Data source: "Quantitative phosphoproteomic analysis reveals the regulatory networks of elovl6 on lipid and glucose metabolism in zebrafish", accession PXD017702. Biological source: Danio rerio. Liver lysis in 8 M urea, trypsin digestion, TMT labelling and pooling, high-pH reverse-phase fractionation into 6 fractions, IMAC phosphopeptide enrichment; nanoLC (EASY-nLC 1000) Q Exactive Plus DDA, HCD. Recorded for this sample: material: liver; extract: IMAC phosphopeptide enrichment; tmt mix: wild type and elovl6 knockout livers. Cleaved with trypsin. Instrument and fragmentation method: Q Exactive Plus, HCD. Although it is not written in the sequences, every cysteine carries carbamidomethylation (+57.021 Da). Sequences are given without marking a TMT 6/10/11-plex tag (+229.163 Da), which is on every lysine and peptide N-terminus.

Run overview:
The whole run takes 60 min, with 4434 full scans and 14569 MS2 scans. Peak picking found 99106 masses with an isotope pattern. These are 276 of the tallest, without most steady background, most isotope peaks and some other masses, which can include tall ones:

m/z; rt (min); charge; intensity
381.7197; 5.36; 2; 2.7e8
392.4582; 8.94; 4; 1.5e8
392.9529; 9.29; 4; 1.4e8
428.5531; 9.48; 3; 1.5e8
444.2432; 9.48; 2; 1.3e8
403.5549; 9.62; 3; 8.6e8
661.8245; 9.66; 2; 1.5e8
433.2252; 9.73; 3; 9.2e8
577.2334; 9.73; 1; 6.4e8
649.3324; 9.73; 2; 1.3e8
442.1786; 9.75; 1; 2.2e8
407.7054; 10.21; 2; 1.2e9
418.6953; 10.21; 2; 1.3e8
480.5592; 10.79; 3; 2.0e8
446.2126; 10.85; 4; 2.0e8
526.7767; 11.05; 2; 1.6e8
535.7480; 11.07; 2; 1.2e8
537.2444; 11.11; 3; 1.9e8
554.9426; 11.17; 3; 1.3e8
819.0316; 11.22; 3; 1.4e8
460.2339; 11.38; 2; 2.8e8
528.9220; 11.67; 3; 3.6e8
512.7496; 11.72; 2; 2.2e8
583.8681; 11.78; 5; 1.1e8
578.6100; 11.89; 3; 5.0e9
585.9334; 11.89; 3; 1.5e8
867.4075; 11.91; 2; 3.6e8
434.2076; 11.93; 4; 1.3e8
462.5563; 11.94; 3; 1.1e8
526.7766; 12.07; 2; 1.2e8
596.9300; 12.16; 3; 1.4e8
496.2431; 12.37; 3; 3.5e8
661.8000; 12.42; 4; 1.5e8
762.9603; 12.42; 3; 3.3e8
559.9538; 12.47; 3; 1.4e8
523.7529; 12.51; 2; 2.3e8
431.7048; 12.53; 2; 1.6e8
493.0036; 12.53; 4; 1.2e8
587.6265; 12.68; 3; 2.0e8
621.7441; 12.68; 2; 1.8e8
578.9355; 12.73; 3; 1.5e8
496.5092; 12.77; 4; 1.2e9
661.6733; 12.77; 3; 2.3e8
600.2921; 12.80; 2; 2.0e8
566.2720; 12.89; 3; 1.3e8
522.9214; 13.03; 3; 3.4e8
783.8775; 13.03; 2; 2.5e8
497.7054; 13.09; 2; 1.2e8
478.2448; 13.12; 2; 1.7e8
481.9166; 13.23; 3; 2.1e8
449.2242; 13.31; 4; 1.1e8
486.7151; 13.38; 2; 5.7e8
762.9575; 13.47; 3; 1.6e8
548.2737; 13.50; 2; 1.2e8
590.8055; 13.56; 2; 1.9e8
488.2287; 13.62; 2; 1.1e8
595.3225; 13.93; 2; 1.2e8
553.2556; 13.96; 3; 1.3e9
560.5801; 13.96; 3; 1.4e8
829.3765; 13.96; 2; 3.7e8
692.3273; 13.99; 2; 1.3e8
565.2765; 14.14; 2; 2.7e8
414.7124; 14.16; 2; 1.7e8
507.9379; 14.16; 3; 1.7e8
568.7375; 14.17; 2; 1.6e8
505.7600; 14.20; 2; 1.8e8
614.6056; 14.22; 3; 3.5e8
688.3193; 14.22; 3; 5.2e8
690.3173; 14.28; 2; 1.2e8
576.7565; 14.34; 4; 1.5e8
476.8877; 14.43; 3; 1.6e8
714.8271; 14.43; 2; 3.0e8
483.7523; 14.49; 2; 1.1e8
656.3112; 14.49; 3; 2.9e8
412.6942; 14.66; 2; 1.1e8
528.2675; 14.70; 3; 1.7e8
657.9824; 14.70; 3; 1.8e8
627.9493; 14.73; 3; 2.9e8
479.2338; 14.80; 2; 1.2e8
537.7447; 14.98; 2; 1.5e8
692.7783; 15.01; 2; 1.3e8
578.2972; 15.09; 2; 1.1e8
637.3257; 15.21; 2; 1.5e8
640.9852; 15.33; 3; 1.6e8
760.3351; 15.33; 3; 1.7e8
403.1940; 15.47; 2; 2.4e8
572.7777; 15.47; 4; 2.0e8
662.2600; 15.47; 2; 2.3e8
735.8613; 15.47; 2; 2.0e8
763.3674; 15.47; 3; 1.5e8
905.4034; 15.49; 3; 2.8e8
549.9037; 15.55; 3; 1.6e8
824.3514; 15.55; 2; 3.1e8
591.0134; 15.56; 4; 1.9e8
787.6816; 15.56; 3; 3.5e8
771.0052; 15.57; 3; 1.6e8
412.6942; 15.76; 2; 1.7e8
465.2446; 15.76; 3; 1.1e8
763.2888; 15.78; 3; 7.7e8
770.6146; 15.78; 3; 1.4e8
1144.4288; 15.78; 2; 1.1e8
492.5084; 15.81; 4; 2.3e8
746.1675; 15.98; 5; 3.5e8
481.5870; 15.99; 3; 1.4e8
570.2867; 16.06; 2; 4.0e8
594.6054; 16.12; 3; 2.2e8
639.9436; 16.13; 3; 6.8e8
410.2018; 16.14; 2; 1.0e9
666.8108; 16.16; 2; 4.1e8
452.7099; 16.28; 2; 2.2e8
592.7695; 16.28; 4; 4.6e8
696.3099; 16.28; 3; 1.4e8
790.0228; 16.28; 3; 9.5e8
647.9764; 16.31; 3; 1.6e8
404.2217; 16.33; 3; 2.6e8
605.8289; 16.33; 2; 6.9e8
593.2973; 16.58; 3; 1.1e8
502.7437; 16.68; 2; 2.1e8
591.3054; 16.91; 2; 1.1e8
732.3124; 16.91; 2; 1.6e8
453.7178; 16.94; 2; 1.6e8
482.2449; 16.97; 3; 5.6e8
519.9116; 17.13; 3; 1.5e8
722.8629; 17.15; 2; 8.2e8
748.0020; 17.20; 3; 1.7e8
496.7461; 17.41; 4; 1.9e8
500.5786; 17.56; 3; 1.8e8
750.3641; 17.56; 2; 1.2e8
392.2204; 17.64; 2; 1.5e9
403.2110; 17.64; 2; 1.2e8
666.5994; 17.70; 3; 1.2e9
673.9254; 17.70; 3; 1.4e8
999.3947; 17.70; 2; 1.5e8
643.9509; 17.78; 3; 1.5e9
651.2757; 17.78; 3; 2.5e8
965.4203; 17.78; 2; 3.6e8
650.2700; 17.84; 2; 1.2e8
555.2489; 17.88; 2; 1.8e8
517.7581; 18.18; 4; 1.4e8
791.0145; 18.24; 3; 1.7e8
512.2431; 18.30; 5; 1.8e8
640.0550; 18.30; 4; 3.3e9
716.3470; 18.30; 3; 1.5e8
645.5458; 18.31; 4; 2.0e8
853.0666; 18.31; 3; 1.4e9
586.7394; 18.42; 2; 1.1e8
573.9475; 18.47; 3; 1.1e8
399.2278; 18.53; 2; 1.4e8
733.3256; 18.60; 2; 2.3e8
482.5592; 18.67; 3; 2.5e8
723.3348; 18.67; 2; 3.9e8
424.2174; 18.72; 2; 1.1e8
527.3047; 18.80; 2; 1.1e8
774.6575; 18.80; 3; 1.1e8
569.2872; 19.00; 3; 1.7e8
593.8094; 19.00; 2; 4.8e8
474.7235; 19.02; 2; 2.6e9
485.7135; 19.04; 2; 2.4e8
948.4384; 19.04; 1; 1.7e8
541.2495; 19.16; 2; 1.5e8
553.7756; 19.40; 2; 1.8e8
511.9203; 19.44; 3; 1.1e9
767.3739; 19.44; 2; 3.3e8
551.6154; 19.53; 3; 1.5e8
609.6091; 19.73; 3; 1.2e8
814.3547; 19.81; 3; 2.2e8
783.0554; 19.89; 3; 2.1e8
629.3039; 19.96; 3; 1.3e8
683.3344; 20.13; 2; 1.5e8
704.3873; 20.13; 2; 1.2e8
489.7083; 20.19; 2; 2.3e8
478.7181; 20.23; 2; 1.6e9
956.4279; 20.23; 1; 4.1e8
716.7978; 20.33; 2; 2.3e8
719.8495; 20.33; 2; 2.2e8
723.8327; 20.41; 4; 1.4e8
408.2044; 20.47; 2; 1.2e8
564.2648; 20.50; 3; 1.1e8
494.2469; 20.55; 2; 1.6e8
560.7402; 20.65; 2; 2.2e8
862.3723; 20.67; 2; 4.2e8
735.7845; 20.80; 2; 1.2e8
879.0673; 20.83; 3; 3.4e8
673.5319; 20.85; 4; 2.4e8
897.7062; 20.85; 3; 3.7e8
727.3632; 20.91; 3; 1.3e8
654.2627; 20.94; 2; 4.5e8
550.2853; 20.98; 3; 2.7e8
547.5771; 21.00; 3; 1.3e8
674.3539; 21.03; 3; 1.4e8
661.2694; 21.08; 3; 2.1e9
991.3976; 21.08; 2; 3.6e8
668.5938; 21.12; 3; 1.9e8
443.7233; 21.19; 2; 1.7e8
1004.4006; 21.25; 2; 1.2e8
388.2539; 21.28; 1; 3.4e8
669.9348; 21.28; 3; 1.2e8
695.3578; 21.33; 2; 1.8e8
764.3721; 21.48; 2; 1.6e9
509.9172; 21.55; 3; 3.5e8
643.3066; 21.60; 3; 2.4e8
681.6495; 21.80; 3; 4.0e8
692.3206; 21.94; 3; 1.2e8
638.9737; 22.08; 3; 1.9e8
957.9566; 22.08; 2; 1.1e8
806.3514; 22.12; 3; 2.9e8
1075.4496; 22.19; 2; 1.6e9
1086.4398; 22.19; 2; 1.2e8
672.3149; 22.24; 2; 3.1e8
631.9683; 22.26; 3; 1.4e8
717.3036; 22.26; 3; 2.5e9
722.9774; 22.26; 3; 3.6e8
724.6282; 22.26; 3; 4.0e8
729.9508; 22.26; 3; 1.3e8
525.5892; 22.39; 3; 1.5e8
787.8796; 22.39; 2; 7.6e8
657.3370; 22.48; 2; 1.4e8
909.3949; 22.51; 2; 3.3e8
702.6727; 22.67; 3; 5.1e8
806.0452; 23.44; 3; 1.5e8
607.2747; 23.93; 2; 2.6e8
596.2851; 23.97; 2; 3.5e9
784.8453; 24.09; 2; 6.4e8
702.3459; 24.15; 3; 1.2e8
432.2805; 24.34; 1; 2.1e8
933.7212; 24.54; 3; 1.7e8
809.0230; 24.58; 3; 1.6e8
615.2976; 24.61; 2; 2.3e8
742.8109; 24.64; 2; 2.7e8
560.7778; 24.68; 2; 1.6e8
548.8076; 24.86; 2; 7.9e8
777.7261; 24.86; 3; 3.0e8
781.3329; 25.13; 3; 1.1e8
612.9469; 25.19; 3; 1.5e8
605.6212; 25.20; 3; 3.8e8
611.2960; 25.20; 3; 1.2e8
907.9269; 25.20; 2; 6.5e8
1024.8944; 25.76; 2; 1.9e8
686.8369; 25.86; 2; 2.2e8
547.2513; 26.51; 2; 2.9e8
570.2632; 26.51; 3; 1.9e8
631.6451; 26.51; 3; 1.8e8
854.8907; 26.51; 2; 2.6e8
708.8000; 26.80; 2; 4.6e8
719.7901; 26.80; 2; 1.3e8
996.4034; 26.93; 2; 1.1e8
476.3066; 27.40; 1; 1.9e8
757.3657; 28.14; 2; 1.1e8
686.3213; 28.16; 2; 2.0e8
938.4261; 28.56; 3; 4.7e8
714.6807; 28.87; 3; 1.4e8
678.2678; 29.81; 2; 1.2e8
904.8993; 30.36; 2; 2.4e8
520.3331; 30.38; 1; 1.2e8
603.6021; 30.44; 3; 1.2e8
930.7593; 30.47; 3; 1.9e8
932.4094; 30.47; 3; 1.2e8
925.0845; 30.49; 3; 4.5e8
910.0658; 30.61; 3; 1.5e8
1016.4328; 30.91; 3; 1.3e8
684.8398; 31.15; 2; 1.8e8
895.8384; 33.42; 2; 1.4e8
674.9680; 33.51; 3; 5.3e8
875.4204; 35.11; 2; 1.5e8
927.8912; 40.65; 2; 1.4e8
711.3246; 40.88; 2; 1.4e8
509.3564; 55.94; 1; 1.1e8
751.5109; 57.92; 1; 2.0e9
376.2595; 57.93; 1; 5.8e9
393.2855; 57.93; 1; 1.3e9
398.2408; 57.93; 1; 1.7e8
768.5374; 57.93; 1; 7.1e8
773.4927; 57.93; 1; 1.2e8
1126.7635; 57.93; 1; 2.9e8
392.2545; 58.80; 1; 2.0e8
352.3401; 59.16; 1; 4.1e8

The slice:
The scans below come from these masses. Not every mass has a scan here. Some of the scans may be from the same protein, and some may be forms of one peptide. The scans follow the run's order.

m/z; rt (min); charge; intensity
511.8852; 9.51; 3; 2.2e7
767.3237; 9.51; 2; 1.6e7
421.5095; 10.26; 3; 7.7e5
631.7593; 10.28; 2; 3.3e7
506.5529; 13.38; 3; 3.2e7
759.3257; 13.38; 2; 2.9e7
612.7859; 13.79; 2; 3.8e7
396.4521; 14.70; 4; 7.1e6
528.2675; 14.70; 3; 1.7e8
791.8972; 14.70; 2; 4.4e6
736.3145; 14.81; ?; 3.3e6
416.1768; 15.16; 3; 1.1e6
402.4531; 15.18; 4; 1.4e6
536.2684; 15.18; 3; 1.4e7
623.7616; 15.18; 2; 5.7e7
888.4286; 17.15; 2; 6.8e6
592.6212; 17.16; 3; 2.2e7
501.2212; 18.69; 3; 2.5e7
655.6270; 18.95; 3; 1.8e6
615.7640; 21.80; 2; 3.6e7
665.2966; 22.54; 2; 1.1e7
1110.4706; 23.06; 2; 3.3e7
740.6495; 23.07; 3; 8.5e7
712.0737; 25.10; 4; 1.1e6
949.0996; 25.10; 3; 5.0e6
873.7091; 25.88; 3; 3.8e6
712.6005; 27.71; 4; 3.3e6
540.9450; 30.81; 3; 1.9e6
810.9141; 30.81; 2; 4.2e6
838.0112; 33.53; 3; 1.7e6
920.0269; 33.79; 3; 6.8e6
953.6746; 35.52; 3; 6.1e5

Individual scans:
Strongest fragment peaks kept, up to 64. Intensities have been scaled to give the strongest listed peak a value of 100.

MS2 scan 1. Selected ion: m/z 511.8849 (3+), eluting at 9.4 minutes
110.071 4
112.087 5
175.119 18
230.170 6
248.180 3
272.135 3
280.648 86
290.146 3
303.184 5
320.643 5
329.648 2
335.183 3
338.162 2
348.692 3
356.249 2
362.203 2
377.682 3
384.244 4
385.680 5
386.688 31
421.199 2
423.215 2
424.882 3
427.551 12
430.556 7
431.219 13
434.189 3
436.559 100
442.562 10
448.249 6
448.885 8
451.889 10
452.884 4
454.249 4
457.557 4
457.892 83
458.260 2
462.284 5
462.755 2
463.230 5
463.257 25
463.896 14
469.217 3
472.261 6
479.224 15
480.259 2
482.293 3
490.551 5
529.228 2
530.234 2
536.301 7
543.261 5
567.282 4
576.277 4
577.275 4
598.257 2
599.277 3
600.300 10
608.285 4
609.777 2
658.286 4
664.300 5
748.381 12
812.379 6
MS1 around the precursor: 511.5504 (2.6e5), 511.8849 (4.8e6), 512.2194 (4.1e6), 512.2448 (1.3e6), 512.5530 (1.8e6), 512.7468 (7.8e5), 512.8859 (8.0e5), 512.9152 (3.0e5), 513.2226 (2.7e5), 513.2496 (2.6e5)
Labelled peaks: y1 175.119, y2 290.146, y5 2+ 280.648, y6 2+ 338.162, y7 2+ 386.688, y2-H2O 272.135, y5-NH3 543.261, y6-NH3 658.286, y6-NH3 2+ 329.648, y7-H2O 2+ 377.682, y8-H3PO4 2+ 421.199, y10-H3PO4 2+ 530.234, b2-CH4SO 384.244, b4-H3PO4 664.300, a3 567.282, prec-H3PO4 3+ 479.224, prec-CH4SO 3+ 490.551, int PDGGRD 598.257, R-NH3 immonium 112.087, intact tag 230.170
Assignment: M[Oxidation]AM[Oxidation]S[Phospho]PDGGRDR, 99%

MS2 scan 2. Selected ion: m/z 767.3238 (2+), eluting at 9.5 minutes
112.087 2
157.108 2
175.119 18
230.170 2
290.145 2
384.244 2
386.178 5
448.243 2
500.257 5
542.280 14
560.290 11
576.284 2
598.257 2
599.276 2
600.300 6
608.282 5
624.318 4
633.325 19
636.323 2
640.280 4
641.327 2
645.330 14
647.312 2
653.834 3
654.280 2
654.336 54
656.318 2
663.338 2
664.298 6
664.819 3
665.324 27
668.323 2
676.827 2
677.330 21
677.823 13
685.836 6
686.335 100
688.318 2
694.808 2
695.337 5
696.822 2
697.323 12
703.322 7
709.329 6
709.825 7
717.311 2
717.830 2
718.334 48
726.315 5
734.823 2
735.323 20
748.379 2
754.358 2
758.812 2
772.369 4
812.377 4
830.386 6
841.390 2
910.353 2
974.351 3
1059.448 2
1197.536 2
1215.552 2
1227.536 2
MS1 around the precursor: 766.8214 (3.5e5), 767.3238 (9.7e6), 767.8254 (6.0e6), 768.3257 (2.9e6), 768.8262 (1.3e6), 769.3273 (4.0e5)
Labelled peaks: y1 175.119, y2 290.145, y5 560.290, y7 772.369, b2 448.243, b6 974.351, y1-H2O 157.108, y5-H2O 542.280, y7-H2O 754.358, y8-H3PO4 841.390, b2-CH4SO 384.244, b4-H3PO4 664.298, b6-CH4SO 910.353, prec-H3PO4 2+ 718.334, prec-CH4SO 2+ 735.323, prec-NH3 2+ 758.812, int DGGR 386.178, int PDGGRD 598.257, R-NH3 immonium 112.087, intact tag 230.170
Assignment: M[Oxidation]AM[Oxidation]S[Phospho]PDGGRDR, 99%

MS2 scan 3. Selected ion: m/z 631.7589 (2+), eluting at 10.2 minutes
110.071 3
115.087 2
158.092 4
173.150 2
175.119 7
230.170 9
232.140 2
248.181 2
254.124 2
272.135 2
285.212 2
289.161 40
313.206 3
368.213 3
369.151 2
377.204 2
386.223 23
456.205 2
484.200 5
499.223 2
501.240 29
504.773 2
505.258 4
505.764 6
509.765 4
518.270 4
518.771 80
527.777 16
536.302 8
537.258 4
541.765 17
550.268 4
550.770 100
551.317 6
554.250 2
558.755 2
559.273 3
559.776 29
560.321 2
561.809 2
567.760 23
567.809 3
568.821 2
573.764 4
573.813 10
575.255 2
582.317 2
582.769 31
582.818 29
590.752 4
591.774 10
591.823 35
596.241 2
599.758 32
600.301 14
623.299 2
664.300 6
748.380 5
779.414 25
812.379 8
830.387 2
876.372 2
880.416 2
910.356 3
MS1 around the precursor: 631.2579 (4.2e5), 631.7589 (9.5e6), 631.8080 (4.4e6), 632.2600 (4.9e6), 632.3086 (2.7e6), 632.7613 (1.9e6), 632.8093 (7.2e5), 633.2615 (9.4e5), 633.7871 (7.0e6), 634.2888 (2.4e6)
Against scan 2, this peptide measures about 271.13 Da lighter. The peaks in common include scan 2's y1. Shifted by that mass: that scan's y5 to 289.161 (y3 here), y7 to 501.240 (y5 here).
Labelled peaks: y1 175.119, y2 232.140, y3 289.161, y5 501.240, b1 377.204, y1-NH3 158.092, y3-NH3 272.135, b4-H3PO4 664.300, b6-H3PO4 876.372, b6-CH4SO 910.356, prec-H3PO4 2+ 582.769, prec-CH4SO 2+ 599.758, intact tag 230.170
Assignment: M[Oxidation]AM[Oxidation]S[Phospho]PDGGR, 99%

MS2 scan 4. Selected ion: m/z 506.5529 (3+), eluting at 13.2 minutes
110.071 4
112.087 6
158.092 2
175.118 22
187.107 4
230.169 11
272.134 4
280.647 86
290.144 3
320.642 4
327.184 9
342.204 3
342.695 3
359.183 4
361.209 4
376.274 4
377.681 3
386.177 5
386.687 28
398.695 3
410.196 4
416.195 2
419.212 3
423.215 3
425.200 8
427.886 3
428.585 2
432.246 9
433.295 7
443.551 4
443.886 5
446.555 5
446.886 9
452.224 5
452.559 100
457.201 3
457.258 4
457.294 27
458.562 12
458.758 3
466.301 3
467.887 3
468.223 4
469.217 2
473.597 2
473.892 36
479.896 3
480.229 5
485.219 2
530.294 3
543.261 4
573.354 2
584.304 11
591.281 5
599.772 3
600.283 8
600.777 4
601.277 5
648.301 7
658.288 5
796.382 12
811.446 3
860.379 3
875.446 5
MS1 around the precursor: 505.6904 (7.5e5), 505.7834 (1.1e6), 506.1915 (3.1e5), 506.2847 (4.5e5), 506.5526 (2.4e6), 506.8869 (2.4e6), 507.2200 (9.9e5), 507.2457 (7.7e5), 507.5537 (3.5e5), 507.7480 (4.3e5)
Relative to scan 1, the neutral mass is about 16.00 Da lighter. The peaks in common include that scan's y1, y2, y5 2+ and y7 2+.
Labelled peaks: y1 175.118, y2 290.144, y5 2+ 280.647, y7 2+ 386.687, b1 361.209, b2 432.246, y1-NH3 158.092, y2-H2O 272.134, y5-NH3 543.261, y6-NH3 658.288, y7-H2O 2+ 377.681, b4-H3PO4 648.301, b6-H3PO4 860.379, prec-H3PO4 3+ 473.892, prec-CH4SO 3+ 485.219, int DGGR 386.177, R-NH3 immonium 112.087, intact tag 230.169
Assignment: MAM[Oxidation]S[Phospho]PDGGRDR, 99%

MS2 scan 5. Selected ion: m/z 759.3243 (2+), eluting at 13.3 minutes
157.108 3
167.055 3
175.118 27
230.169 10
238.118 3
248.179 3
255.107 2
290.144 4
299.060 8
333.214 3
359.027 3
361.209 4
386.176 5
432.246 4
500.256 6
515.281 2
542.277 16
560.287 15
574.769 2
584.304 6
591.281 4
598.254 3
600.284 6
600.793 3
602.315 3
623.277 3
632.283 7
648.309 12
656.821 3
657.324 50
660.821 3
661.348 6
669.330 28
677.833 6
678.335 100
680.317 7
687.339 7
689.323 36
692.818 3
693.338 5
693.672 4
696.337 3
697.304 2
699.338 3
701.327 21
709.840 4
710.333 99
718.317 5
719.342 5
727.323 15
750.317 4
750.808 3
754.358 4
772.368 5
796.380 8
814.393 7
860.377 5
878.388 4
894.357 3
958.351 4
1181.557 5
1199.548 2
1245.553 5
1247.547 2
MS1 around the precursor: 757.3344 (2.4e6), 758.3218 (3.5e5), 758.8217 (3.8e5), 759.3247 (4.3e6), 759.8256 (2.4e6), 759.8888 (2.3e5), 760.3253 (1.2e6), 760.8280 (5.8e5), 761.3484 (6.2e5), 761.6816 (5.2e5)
Same neutral mass as scan 4, at another charge and at about the same time. Shared peaks include that scan's b1, b2, y1 and y2.
Labelled peaks: y1 175.118, y2 290.144, y5 560.287, y7 772.368, b1 361.209, b2 432.246, b6 958.351, y1-H2O 157.108, y5-H2O 542.277, y7-H2O 754.358, b3-CH4SO 515.281, b6-H3PO4 860.377, b6-CH4SO 894.357, b10-H3PO4 1245.553, b10-H3PO4 2+ 623.277, a1 333.214, prec-H3PO4 2+ 710.333, prec-CH4SO 2+ 727.323, prec-H2O 2+ 750.317, prec-NH3 2+ 750.808, int DGGR 386.176, int PDGGRD 598.254, intact tag 230.169
Assignment: MAM[Oxidation]S[Phospho]PDGGRDR, 98%

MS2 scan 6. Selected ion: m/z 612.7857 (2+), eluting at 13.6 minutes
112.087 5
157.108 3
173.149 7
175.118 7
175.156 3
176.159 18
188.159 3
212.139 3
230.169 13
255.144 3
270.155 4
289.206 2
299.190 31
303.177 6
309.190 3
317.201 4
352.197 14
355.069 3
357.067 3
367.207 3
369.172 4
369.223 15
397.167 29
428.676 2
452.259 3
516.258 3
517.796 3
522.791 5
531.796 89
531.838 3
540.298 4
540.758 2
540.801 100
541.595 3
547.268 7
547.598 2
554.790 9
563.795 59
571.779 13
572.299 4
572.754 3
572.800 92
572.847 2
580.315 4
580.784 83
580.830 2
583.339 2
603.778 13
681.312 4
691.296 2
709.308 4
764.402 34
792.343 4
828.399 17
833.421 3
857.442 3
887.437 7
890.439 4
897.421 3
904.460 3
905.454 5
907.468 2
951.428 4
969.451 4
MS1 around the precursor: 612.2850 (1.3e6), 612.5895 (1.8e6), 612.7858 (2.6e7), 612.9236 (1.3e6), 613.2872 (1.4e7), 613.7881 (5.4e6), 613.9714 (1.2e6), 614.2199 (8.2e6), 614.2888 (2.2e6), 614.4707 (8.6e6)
Labelled peaks: y1 175.118, y3 369.223, y4 516.258, y7 828.399, b1 397.167, b4 709.308, y1-H2O 157.108, y2-NH3 255.144, y3-NH3 352.197, y4-CH4SO 452.259, y7-CH4SO 764.402, b4-H2O 691.296, b5-CH4SO 792.343, a1 369.172, a4 681.312, prec-H3PO4 2+ 563.795, prec-CH4SO 2+ 580.784, prec-H2O 2+ 603.778, R-NH3 immonium 112.087, intact tag 230.169
Assignment: S[Phospho]PTNM[Oxidation]PPR, 99%

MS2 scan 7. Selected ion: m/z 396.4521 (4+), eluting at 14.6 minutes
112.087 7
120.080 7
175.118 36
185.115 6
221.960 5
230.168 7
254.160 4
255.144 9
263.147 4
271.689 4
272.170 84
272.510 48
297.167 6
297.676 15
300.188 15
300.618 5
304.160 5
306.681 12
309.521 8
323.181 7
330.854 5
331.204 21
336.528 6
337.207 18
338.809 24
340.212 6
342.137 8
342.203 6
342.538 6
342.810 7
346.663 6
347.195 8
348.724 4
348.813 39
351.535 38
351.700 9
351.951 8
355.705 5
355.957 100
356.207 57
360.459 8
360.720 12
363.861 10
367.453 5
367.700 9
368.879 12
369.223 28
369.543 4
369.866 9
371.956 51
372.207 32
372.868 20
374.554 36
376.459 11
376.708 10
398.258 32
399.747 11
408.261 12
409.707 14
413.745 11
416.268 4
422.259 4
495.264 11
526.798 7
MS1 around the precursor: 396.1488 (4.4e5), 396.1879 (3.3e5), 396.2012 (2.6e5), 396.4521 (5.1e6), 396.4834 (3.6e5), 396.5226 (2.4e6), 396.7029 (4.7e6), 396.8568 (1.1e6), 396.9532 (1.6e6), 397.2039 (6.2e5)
Labelled peaks: y1 175.118, y2 272.170, y3 369.223, y3 2+ 185.115, b2 2+ 271.689, b4 2+ 348.724, b5 2+ 422.259, b6 3+ 330.854, y2-H2O 254.160, y2-NH3 255.144, y5-H3PO4 495.264, b4-NH3 2+ 340.212, b5-NH3 2+ 413.745, prec-H3PO4 4+ 371.956, R-NH3 immonium 112.087, F immonium 120.080, intact tag 230.168, prec-H3PO4 4+ M+1 372.207
Assignment: RRPGFM[Oxidation]GS[Phospho]PPR, 99%

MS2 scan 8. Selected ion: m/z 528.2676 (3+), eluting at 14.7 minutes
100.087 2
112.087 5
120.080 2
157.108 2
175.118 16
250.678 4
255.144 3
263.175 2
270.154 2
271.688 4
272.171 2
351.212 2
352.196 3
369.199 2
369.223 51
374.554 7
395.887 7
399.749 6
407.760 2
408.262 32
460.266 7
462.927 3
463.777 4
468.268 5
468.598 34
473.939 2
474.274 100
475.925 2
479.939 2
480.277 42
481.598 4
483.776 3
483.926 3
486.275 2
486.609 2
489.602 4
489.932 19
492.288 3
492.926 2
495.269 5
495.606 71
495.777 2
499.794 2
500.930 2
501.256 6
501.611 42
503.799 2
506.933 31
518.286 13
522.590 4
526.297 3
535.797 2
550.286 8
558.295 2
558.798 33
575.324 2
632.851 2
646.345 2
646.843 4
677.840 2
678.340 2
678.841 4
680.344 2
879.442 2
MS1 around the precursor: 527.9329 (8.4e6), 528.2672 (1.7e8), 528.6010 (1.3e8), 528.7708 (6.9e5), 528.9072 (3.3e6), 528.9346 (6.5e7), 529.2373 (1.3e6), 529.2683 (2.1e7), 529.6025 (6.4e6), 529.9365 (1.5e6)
The same neutral mass as scan 7, in a different charge state and at about the same time. Recurring here: that scan's b2 2+, y1, y2 and y3.
Labelled peaks: y1 175.118, y2 272.171, y3 369.223, b2 2+ 271.688, b6 2+ 495.777, y1-H2O 157.108, y2-NH3 255.144, y3-H2O 351.212, y3-NH3 352.196, y5-H3PO4 495.269, b2-NH3 2+ 263.175, b8-H3PO4 2+ 558.798, prec-H3PO4 3+ 495.606, prec-CH4SO 3+ 506.933, prec-NH3 3+ 522.590, R-NH3 immonium 112.087, F immonium 120.080
Assignment: RRPGFM[Oxidation]GS[Phospho]PPR, 99%

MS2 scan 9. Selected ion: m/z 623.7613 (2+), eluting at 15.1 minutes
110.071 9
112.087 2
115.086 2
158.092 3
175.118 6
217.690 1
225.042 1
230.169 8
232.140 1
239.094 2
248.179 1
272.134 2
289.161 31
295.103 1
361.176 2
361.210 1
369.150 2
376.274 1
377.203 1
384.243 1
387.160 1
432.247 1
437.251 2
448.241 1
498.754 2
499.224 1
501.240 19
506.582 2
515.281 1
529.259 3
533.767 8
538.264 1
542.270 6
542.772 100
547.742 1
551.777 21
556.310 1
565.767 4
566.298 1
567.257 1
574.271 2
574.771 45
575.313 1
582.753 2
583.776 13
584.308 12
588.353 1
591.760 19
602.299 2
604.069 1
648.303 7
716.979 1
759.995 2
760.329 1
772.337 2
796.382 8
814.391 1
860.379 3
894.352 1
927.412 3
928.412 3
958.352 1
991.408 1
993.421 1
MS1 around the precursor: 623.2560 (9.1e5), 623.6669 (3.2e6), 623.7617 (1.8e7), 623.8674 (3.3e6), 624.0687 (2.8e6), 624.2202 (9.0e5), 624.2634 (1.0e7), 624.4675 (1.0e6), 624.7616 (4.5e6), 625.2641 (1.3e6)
Against scan 3, this peptide measures about 16.00 Da lighter. The peaks in common include that scan's b1, y1, y2, y3 and y5.
Labelled peaks: y1 175.118, y2 232.140, y3 289.161, y5 501.240, b1 377.203, b2 448.241, b6 958.352, y1-NH3 158.092, y3-NH3 272.134, y4-NH3 387.160, y8-H3PO4 772.337, b2-CH4SO 384.243, b3-CH4SO 515.281, b4-H3PO4 648.303, b6-H3PO4 860.379, prec-H3PO4 2+ 574.771, prec-CH4SO 2+ 591.760, R-NH3 immonium 112.087, intact tag 230.169
Assignment: M[Oxidation]AMS[Phospho]PDGGR, 85%; MAM[Oxidation]S[Phospho]PDGGR, 10%
The fragments leave the site open.

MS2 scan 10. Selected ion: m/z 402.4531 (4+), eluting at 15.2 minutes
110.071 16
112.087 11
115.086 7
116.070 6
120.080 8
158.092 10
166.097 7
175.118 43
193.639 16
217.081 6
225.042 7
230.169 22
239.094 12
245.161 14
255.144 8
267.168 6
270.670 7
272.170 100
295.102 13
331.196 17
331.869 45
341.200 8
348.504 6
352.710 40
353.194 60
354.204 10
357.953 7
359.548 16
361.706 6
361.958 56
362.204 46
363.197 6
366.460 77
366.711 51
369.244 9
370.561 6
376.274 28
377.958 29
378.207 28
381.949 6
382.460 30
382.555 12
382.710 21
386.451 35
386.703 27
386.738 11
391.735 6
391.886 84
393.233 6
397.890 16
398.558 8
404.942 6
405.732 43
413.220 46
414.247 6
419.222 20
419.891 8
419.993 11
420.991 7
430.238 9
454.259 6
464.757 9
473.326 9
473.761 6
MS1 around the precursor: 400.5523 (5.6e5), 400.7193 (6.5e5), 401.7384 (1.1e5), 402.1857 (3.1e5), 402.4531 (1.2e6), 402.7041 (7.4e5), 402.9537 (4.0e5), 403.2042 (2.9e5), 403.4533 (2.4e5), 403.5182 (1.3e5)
Labelled peaks: y1 175.118, y2 272.170, b1 2+ 193.639, b5 2+ 414.247, b7 3+ 341.200, y1-NH3 158.092, y2-NH3 255.144, b5-NH3 2+ 405.732, b6-NH3 2+ 454.259, prec-H3PO4 4+ 377.958, prec-CH4SO 4+ 386.451, R-NH3 immonium 112.087, intact tag 230.169, prec-H3PO4 4+ M+1 378.207, prec-CH4SO 4+ M+1 386.703
Assignment: RMPGRPPM[Oxidation]S[Phospho]PR, 90%; RM[Oxidation]PGRPPMS[Phospho]PR, 10%
The fragments leave the site open.

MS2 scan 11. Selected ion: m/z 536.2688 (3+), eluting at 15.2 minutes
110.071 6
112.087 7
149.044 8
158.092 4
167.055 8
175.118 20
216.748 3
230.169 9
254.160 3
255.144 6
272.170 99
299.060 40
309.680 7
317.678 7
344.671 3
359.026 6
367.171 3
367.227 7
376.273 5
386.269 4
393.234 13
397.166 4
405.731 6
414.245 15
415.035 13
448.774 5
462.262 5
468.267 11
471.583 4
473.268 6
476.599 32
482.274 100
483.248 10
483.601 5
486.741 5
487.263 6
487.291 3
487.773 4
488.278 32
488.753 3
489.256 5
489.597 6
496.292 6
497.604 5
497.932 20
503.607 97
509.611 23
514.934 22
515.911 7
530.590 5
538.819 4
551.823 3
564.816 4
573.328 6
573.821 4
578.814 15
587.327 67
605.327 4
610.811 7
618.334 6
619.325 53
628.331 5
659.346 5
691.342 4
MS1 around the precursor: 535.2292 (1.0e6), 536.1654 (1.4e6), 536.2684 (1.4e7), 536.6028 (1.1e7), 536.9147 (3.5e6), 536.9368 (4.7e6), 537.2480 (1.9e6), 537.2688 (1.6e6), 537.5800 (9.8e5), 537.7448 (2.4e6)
Same neutral mass as scan 10, in a different charge state and at about the same time. Recurring here: that scan's b5 2+, y1 and y2.
Labelled peaks: y1 175.118, y2 272.170, b1 386.269, b5 2+ 414.245, y1-NH3 158.092, y2-H2O 254.160, y2-NH3 255.144, b5-NH3 2+ 405.731, b9-H3PO4 2+ 619.325, prec-H3PO4 3+ 503.607, prec-CH4SO 3+ 514.934, prec-NH3 3+ 530.590, R-NH3 immonium 112.087, intact tag 230.169
Assignment: RMPGRPPM[Oxidation]S[Phospho]PR, 80%; RM[Oxidation]PGRPPMS[Phospho]PR, 10%
The fragments leave the site open.

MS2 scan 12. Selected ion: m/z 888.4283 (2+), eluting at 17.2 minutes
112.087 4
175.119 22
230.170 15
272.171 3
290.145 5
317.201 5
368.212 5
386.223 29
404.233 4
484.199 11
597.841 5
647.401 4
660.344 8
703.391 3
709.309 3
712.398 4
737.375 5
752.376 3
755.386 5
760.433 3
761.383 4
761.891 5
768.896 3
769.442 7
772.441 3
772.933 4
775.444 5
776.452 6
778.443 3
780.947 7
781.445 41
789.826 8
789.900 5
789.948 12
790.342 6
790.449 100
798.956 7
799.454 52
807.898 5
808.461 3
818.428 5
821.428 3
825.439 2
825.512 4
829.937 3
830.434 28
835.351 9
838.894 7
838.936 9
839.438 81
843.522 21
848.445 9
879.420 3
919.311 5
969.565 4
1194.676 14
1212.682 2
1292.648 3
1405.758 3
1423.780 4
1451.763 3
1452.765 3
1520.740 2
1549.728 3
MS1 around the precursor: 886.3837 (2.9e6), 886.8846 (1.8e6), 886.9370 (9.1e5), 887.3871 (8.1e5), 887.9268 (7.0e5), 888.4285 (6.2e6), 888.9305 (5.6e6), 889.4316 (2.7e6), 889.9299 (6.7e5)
Labelled peaks: y1 175.119, y2 290.145, y3 647.401, y5 843.522, y9 1292.648, b1 317.201, b2 484.199, b4 709.309, y5-H2O 825.512, y7-H3PO4 969.565, y9-H3PO4 1194.676, y9-H3PO4 2+ 597.841, b2-H3PO4 386.223, b6-H3PO4 835.351, b10-H3PO4 2+ 752.376, prec-H3PO4 2+ 839.438, prec-H2O 2+ 879.420, R-NH3 immonium 112.087, intact tag 230.170
Assignment: SS[Phospho]PQGS[Phospho]PVKDR, 99%

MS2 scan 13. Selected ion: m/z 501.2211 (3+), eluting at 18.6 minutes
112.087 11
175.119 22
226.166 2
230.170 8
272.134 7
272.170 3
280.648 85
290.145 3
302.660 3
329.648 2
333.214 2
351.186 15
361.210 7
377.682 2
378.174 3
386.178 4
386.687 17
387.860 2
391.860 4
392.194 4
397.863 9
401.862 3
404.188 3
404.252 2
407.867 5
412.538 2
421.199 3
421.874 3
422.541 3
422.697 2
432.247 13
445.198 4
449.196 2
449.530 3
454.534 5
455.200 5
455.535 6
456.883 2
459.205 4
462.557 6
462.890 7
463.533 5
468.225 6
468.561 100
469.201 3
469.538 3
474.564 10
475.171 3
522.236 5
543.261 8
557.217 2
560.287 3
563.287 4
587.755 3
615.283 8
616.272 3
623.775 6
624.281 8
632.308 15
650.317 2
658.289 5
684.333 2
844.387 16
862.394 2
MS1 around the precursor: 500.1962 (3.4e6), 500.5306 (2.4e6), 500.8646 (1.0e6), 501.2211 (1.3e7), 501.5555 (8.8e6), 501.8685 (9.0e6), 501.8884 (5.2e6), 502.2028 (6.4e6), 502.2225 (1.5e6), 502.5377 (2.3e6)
Compared with scan 5, this peptide measures about 15.99 Da lighter. Shared peaks include that scan's b1, b2, y1, y2 and y5.
Labelled peaks: y1 175.119, y2 290.145, y5 560.287, y5 2+ 280.648, y7 2+ 386.687, b1 361.210, b2 432.247, b3 563.287, y2-H2O 272.134, y5-NH3 543.261, y6-NH3 658.289, y6-NH3 2+ 329.648, y7-H2O 2+ 377.682, y7-NH3 2+ 378.174, y8-H3PO4 2+ 421.199, y10-H3PO4 2+ 522.236, b4-H3PO4 632.308, b6-H3PO4 844.387, b10-H3PO4 2+ 615.283, a1 333.214, a2 404.252, prec-H3PO4 3+ 468.561, int DGGR 386.178, R-NH3 immonium 112.087, intact tag 230.170
Assignment: MAMS[Phospho]PDGGRDR, 99%

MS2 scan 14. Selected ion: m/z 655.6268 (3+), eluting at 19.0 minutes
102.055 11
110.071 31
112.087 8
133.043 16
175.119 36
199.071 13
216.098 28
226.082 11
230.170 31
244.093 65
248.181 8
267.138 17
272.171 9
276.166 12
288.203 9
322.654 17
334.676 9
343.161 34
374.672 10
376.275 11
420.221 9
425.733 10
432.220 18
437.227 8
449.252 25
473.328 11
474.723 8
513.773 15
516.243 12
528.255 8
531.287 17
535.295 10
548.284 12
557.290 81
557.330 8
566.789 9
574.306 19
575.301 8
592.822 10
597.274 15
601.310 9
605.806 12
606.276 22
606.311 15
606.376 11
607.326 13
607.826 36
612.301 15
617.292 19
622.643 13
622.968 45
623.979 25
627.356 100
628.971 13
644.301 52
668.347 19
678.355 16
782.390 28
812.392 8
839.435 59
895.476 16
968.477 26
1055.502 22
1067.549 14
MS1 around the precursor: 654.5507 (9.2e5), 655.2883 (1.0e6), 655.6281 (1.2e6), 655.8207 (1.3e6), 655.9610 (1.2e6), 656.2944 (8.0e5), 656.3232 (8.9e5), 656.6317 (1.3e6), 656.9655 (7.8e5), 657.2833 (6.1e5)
Labelled peaks: y1 175.119, y3 432.220, y4 531.287, y5 668.347, y5 2+ 334.676, y6 782.390, y7 895.476, y8 1055.502, y8 2+ 528.255, y10 2+ 612.301, b3-H3PO4 516.243, b4-H3PO4 644.301, b6-H3PO4 812.392, prec-H3PO4 3+ 622.968, E immonium 102.055, H immonium 110.071, R-NH3 immonium 112.087, C(cam) immonium 133.043, intact tag 230.170
Assignment: CGS[Phospho]QPACLNHVQER, 99%

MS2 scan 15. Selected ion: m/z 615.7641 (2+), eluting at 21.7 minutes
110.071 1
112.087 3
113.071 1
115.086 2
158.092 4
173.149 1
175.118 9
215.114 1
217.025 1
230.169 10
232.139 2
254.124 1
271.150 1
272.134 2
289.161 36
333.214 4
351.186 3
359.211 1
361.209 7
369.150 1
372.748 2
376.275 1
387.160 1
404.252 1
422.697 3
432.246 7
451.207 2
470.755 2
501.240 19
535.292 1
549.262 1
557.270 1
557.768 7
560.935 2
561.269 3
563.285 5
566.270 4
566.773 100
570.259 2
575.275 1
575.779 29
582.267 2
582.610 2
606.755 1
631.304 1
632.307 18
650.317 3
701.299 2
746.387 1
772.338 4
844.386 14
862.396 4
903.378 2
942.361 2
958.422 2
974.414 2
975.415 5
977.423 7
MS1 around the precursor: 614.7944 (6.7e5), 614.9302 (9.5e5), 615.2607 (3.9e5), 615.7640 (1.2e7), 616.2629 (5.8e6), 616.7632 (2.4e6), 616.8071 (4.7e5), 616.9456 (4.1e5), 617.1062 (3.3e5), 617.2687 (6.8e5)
Against scan 9, this peptide measures about 15.99 Da lighter. The peaks in common include scan 9's y1, y2, y3 and y5. Shifted by that mass: scan 9's b1 to 361.209, b2 to 432.246, b6 to 942.361.
Labelled peaks: y1 175.118, y2 232.139, y3 289.161, y5 501.240, b1 361.209, b2 432.246, b3 563.285, b6 942.361, y1-NH3 158.092, y2-NH3 215.114, y3-H2O 271.150, y3-NH3 272.134, y4-NH3 387.160, y6-H3PO4 570.259, y7-H3PO4 701.299, y8-H3PO4 772.338, b4-H3PO4 632.307, b6-H3PO4 844.386, b8-H3PO4 958.422, a1 333.214, a2 404.252, a3 535.292, prec-H3PO4 2+ 566.773, prec-H2O 2+ 606.755, R-NH3 immonium 112.087, intact tag 230.169
Assignment: MAMS[Phospho]PDGGR, 99%

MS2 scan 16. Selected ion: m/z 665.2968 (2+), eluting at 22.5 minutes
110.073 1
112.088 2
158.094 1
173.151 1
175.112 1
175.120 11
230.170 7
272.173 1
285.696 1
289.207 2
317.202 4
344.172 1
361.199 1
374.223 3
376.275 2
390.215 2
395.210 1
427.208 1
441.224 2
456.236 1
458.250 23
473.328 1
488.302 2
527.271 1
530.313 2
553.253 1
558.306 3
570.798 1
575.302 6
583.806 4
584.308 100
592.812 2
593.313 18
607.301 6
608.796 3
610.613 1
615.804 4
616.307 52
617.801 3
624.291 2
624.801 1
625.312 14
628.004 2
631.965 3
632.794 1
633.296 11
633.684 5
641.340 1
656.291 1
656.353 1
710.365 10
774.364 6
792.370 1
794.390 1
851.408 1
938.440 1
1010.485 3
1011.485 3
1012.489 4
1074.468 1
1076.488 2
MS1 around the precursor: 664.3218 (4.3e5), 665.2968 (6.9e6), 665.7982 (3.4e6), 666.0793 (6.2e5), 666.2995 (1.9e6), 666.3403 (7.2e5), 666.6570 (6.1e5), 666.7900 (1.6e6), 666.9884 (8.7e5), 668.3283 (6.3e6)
Labelled peaks: y1 175.120, y2 361.199, y3 458.250, b1 317.202, b2 374.223, b4 558.306, y1-NH3 158.094, y2-NH3 344.172, y3-NH3 441.224, y4-H3PO4 527.271, b5-CH4SO 641.340, b6-H3PO4 774.364, a1 289.207, a4 530.313, prec-H3PO4 2+ 616.307, prec-CH4SO 2+ 633.296, prec-H2O 2+ 656.291, intact tag 230.170
Assignment: SGPSM[Oxidation]S[Phospho]PWR, 99%

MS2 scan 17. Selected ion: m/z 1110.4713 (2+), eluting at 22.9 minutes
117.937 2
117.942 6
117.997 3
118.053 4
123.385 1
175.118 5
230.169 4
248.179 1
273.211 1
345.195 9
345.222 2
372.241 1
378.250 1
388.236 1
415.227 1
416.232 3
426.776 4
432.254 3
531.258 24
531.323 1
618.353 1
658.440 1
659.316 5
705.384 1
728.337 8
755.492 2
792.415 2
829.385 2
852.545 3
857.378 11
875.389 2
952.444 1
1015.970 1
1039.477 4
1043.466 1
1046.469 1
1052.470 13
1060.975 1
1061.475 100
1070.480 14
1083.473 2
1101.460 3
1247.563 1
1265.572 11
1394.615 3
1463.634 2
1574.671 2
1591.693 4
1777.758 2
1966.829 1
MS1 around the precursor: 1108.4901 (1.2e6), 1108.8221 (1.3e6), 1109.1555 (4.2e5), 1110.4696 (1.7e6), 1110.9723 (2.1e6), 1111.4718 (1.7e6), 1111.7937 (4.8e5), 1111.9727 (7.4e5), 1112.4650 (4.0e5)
Labelled peaks: y1 175.118, y3 345.222, y4 432.254, y5 531.323, y6 618.353, y7 705.384, y8 792.415, y9 952.444, y10 1039.477, y12 1265.572, y13 1394.615, b1 345.195, b2 416.232, b3 531.258, b4 659.316, y4-NH3 415.227, y12-H2O 1247.563, y14-H3PO4 1463.634, y15-H3PO4 1591.693, b5-H3PO4 728.337, b6-H3PO4 857.378, b8-H3PO4 1083.473, a2 388.236, prec-H3PO4 2+ 1061.475, prec-H2O 2+ 1101.460, intact tag 230.169
Assignment: DADQS[Phospho]EPESCSSSVSGLR, 99%

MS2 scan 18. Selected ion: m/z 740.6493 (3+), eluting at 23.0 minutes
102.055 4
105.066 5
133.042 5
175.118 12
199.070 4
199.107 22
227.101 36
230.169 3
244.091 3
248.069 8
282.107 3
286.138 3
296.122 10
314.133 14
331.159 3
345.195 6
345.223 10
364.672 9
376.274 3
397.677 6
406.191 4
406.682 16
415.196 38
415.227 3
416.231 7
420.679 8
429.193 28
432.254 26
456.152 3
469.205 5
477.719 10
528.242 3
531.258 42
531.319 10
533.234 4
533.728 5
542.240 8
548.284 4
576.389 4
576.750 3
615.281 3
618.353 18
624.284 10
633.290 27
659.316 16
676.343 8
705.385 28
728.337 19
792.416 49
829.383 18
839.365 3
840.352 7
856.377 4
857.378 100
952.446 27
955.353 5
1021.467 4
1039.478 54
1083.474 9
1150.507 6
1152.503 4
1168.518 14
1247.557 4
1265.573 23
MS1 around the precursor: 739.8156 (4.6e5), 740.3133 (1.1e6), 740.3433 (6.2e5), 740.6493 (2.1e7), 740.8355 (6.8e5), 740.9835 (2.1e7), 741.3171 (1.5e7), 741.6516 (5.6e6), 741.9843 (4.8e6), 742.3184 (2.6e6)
The same neutral mass as scan 17, at another charge and at about the same time. The peaks in common include that scan's y4, y5, y6, y7, y8, y9, y10 and y12.
Labelled peaks: y1 175.118, y3 345.223, y4 432.254, y5 531.319, y6 618.353, y7 705.385, y8 792.416, y9 952.446, y10 1039.478, y11 1168.518, y12 1265.573, y12 2+ 633.290, b1 345.195, b2 416.231, b3 531.258, b4 659.316, b6 955.353, y4-NH3 415.227, y10-H2O 1021.467, y11-H2O 1150.507, y12-H2O 1247.557, y12-H2O 2+ 624.284, b5-H3PO4 728.337, b6-H3PO4 857.378, b8-H3PO4 1083.474, int EP-CO 199.107, int EP 227.101, int DQ 244.091, int SC 248.069, int PES-H2O 296.122, int PES 314.133, int SVSG 331.159, E immonium 102.055, C(cam) immonium 133.042, intact tag 230.169
Assignment: DADQS[Phospho]EPESCSSSVSGLR, 99%

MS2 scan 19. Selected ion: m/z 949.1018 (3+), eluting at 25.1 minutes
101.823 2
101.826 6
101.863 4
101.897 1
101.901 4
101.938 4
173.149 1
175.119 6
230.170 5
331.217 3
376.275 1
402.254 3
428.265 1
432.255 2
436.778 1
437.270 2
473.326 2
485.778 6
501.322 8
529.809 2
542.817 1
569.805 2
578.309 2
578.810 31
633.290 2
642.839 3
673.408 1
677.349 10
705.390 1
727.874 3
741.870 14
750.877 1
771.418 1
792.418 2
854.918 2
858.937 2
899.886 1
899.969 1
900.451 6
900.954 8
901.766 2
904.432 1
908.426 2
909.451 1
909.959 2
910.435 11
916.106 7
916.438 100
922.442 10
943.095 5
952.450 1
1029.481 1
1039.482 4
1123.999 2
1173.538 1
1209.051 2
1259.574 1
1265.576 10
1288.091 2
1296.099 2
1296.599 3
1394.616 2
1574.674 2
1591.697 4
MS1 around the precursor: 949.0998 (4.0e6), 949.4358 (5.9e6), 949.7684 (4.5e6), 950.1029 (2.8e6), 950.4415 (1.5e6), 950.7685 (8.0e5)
Compared with scan 17, the neutral mass is about 625.36 Da heavier. Shared peaks include scan 17's y1, y4, y7, y8, y9, y10, y12 and y13.
Labelled peaks: y1 175.119, y4 432.255, y7 705.390, y8 792.418, y9 952.450, y10 1039.482, y12 1265.576, y12 2+ 633.290, y13 1394.616, b1 331.217, b2 402.254, b3 501.322, b6 2+ 428.265, b7 2+ 485.778, b9 2+ 578.810, b10 2+ 642.839, y15-H3PO4 1591.697, y21-H3PO4 2+ 1123.999, y22-H3PO4 2+ 1173.538, y23-H3PO4 2+ 1209.051, b9-H2O 2+ 569.805, b11-H3PO4 2+ 677.349, b12-H3PO4 2+ 741.870, b14-H3PO4 2+ 854.918, a3 473.326, prec-H3PO4 3+ 916.438, prec-H2O 3+ 943.095, intact tag 230.170
Assignment: TAVPTRDADQS[Phospho]EPESCSSSVSGLR, 99%

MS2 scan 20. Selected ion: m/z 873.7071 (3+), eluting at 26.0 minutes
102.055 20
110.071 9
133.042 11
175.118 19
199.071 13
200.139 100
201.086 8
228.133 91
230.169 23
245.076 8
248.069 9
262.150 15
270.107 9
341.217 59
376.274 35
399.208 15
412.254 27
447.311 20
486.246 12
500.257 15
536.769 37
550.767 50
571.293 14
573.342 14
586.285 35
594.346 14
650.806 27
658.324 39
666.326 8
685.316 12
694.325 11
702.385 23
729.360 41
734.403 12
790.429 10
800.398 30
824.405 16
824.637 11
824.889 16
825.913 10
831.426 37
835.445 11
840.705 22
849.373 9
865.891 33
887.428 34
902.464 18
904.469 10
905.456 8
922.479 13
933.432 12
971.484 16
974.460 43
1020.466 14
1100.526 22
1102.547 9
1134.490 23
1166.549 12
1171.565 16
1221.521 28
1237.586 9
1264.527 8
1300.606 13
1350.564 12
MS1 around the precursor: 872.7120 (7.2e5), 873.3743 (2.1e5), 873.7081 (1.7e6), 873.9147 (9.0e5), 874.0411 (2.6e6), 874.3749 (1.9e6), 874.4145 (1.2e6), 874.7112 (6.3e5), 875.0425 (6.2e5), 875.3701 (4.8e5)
Labelled peaks: y1 175.118, y2 262.150, y3 399.208, y4 500.257, y5 571.293, y6 658.324, y7 729.360, y8 800.398, y9 887.428, y10 974.460, y11 1134.490, y12 1221.521, y13 1350.564, b3 573.342, b4 702.385, b5 831.426, b6 902.464, b7-H3PO4 971.484, b8-H3PO4 1100.526, b9-H3PO4 1171.565, b10-H3PO4 1300.606, E immonium 102.055, H immonium 110.071, C(cam) immonium 133.042, intact tag 230.169
Assignment: TIEEEAS[Phospho]EAESCSSAASATHSR, 99%

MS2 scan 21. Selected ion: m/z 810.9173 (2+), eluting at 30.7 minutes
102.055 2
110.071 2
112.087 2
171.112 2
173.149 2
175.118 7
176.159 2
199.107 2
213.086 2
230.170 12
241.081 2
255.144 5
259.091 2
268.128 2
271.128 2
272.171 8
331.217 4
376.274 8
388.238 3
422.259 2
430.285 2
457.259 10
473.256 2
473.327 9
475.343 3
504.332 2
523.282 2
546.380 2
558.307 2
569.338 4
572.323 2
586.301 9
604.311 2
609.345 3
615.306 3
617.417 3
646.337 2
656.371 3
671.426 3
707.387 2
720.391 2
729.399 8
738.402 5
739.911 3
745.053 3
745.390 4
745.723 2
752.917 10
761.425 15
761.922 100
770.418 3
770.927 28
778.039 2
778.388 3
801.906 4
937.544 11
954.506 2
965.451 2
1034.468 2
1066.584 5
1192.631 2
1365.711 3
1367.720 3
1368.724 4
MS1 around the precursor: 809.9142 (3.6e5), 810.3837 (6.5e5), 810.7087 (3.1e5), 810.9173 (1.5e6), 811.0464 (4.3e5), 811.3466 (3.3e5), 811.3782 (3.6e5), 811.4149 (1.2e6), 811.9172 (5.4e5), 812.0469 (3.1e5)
Labelled peaks: y1 175.118, y2 272.171, y5 569.338, y6 656.371, y9 937.544, y10 1066.584, b1 331.217, b2 388.238, b7 965.451, y2-NH3 255.144, y12-H3PO4 1192.631, b3-H3PO4 457.259, b4-H3PO4 586.301, b8-H3PO4 954.506, b8-H2O 1034.468, prec-H3PO4 2+ 761.922, prec-H2O 2+ 801.906, int PT-CO 171.112, int PT 199.107, E immonium 102.055, R-NH3 immonium 112.087, intact tag 230.170
Assignment: TGS[Phospho]EPALSPTVPR, 99%

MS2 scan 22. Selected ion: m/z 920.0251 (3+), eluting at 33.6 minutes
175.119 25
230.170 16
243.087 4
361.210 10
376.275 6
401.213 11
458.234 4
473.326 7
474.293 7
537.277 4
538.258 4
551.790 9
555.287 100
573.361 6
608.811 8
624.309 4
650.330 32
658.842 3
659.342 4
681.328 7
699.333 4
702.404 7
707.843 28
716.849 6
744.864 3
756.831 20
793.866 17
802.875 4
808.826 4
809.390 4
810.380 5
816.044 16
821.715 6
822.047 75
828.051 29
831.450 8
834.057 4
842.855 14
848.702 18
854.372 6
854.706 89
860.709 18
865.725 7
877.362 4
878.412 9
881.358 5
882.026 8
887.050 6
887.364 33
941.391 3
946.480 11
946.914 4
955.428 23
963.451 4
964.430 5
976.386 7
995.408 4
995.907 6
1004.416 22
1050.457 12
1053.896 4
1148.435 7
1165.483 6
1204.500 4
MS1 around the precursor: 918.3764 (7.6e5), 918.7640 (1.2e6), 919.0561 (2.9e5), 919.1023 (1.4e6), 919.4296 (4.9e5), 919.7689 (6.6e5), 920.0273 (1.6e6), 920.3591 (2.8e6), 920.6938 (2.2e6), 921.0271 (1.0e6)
Labelled peaks: y1 175.119, y3 401.213, y4 458.234, y5 555.287, b1 361.210, b2 474.293, b3 573.361, b4 702.404, b5 831.450, b6 946.480, b7 2+ 551.790, b8 2+ 608.811, b10 2+ 756.831, b12 2+ 842.855, y5-H2O 537.277, y5-NH3 538.258, y6-H3PO4 624.309, y7-H3PO4 681.328, y8-H3PO4 809.390, y9-H3PO4 976.386, y11-H3PO4 1148.435, b9-H3PO4 2+ 650.330, b10-H3PO4 2+ 707.843, b12-H3PO4 2+ 793.866, b13-H3PO4 2+ 877.362, b14-H3PO4 2+ 941.391, prec-H3PO4 3+ 887.364, intact tag 230.170
Assignment: MLVEEDRNT[Phospho]DGDS[Phospho]QGS[Phospho]PGPER, 99%

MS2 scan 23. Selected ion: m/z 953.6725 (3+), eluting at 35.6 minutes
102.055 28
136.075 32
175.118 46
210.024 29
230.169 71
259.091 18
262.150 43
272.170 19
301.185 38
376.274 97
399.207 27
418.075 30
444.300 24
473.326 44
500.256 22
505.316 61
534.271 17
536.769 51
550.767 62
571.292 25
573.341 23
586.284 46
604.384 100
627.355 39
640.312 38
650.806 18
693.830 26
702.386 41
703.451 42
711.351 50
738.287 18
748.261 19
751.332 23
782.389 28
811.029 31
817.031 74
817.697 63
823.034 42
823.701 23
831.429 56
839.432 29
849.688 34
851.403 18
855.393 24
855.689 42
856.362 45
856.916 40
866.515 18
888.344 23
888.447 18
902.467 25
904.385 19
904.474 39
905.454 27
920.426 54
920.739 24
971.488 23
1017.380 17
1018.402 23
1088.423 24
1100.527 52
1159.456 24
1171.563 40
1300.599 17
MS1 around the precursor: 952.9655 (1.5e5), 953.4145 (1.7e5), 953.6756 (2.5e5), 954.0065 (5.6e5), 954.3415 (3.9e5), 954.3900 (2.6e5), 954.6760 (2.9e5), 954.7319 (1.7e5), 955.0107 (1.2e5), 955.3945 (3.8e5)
Relative to scan 20, the neutral mass is about 239.90 Da heavier. Shared peaks include scan 20's b4, b5, b6, y1, y2, y3, y4 and y5.
Labelled peaks: y1 175.118, y2 262.150, y3 399.207, y4 500.256, y5 571.292, y6 738.287, b2 444.300, b3 573.341, b4 702.386, b5 831.429, b6 902.467, y6-H3PO4 640.312, y7-H3PO4 711.351, y8-H3PO4 782.389, b7-H3PO4 971.488, b8-H3PO4 1100.527, b9-H3PO4 1171.563, b10-H3PO4 1300.599, E immonium 102.055, intact tag 230.169
Assignment: TIEEEAS[Phospho]EAESCS[Phospho]S[Phospho]AAS[Phospho]ATHSR, 55%; TIEEEAS[Phospho]EAES[Phospho]CSS[Phospho]AAS[Phospho]ATHSR, 25%; TIEEEAS[Phospho]EAES[Phospho]CS[Phospho]SAAS[Phospho]ATHSR, 15%
The fragments leave the site open.

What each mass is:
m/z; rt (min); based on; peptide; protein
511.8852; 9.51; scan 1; M[Oxidation]AM[Oxidation]S[Phospho]PDGGRDR; zc3h18
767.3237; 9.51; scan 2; M[Oxidation]AM[Oxidation]S[Phospho]PDGGRDR; zc3h18
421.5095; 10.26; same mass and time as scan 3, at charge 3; M[Oxidation]AM[Oxidation]S[Phospho]PDGGR; zc3h18
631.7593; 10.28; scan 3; M[Oxidation]AM[Oxidation]S[Phospho]PDGGR; zc3h18
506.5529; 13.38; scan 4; MAM[Oxidation]S[Phospho]PDGGRDR; zc3h18
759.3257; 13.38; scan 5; MAM[Oxidation]S[Phospho]PDGGRDR; zc3h18
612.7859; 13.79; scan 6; S[Phospho]PTNM[Oxidation]PPR; zc3h18
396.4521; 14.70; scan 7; RRPGFM[Oxidation]GS[Phospho]PPR; zc3h18
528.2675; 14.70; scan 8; RRPGFM[Oxidation]GS[Phospho]PPR; zc3h18
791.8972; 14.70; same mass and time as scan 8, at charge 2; RRPGFM[Oxidation]GS[Phospho]PPR; zc3h18
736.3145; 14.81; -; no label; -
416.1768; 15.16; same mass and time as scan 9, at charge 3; M[Oxidation]AMS[Phospho]PDGGR (site uncertain); zc3h18
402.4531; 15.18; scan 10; RMPGRPPM[Oxidation]S[Phospho]PR (site uncertain); zc3h18
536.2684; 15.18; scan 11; RMPGRPPM[Oxidation]S[Phospho]PR (site uncertain); zc3h18
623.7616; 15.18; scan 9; M[Oxidation]AMS[Phospho]PDGGR (site uncertain); zc3h18
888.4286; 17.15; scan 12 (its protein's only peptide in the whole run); SS[Phospho]PQGS[Phospho]PVKDR; tbcelb (rests on one peptide)
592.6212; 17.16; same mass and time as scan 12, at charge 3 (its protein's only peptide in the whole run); SS[Phospho]PQGS[Phospho]PVKDR; tbcelb (rests on one peptide)
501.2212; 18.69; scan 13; MAMS[Phospho]PDGGRDR; zc3h18
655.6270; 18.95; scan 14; CGS[Phospho]QPACLNHVQER; bcar3
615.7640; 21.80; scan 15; MAMS[Phospho]PDGGR; zc3h18
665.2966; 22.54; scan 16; SGPSM[Oxidation]S[Phospho]PWR; dnttip2
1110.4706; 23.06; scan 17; DADQS[Phospho]EPESCSSSVSGLR; dnttip2
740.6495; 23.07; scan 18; DADQS[Phospho]EPESCSSSVSGLR; dnttip2
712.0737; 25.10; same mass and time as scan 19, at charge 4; TAVPTRDADQS[Phospho]EPESCSSSVSGLR; dnttip2
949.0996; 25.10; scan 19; TAVPTRDADQS[Phospho]EPESCSSSVSGLR; dnttip2
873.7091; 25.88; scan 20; TIEEEAS[Phospho]EAESCSSAASATHSR; dnttip2
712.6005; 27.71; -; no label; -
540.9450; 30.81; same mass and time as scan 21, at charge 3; TGS[Phospho]EPALSPTVPR; bcar3
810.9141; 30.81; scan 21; TGS[Phospho]EPALSPTVPR; bcar3
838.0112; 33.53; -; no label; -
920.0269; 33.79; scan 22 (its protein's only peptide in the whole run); MLVEEDRNT[Phospho]DGDS[Phospho]QGS[Phospho]PGPER; unc93b1 (rests on one peptide)
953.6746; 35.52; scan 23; TIEEEAS[Phospho]EAESCS[Phospho]S[Phospho]AAS[Phospho]ATHSR (site uncertain); dnttip2

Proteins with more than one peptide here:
- Scans 1, 2, 3, 4, 5, 6, 7, 8, 9, 10, 11, 13 and 15: 5 peptides of Zinc finger CCCH domain-containing protein 18 (zc3h18, Q1LUE5). These scans cover residues 619-626, 659-669 and 1037-1058 of its 1148 residues.
- Scans 14 and 21: 2 peptides of BCAR3 adaptor protein, NSP family member (bcar3, F1R3Z4). These scans cover residues 395-408 and 447-459 of its 918 residues.
- Scans 16, 17, 18, 19, 20 and 23: 4 peptides of Deoxynucleotidyltransferase terminal-interacting protein 2 (dnttip2, A0A8N7UZA2). These scans cover residues 123-144, 193-216 and 273-281 of its 941 residues.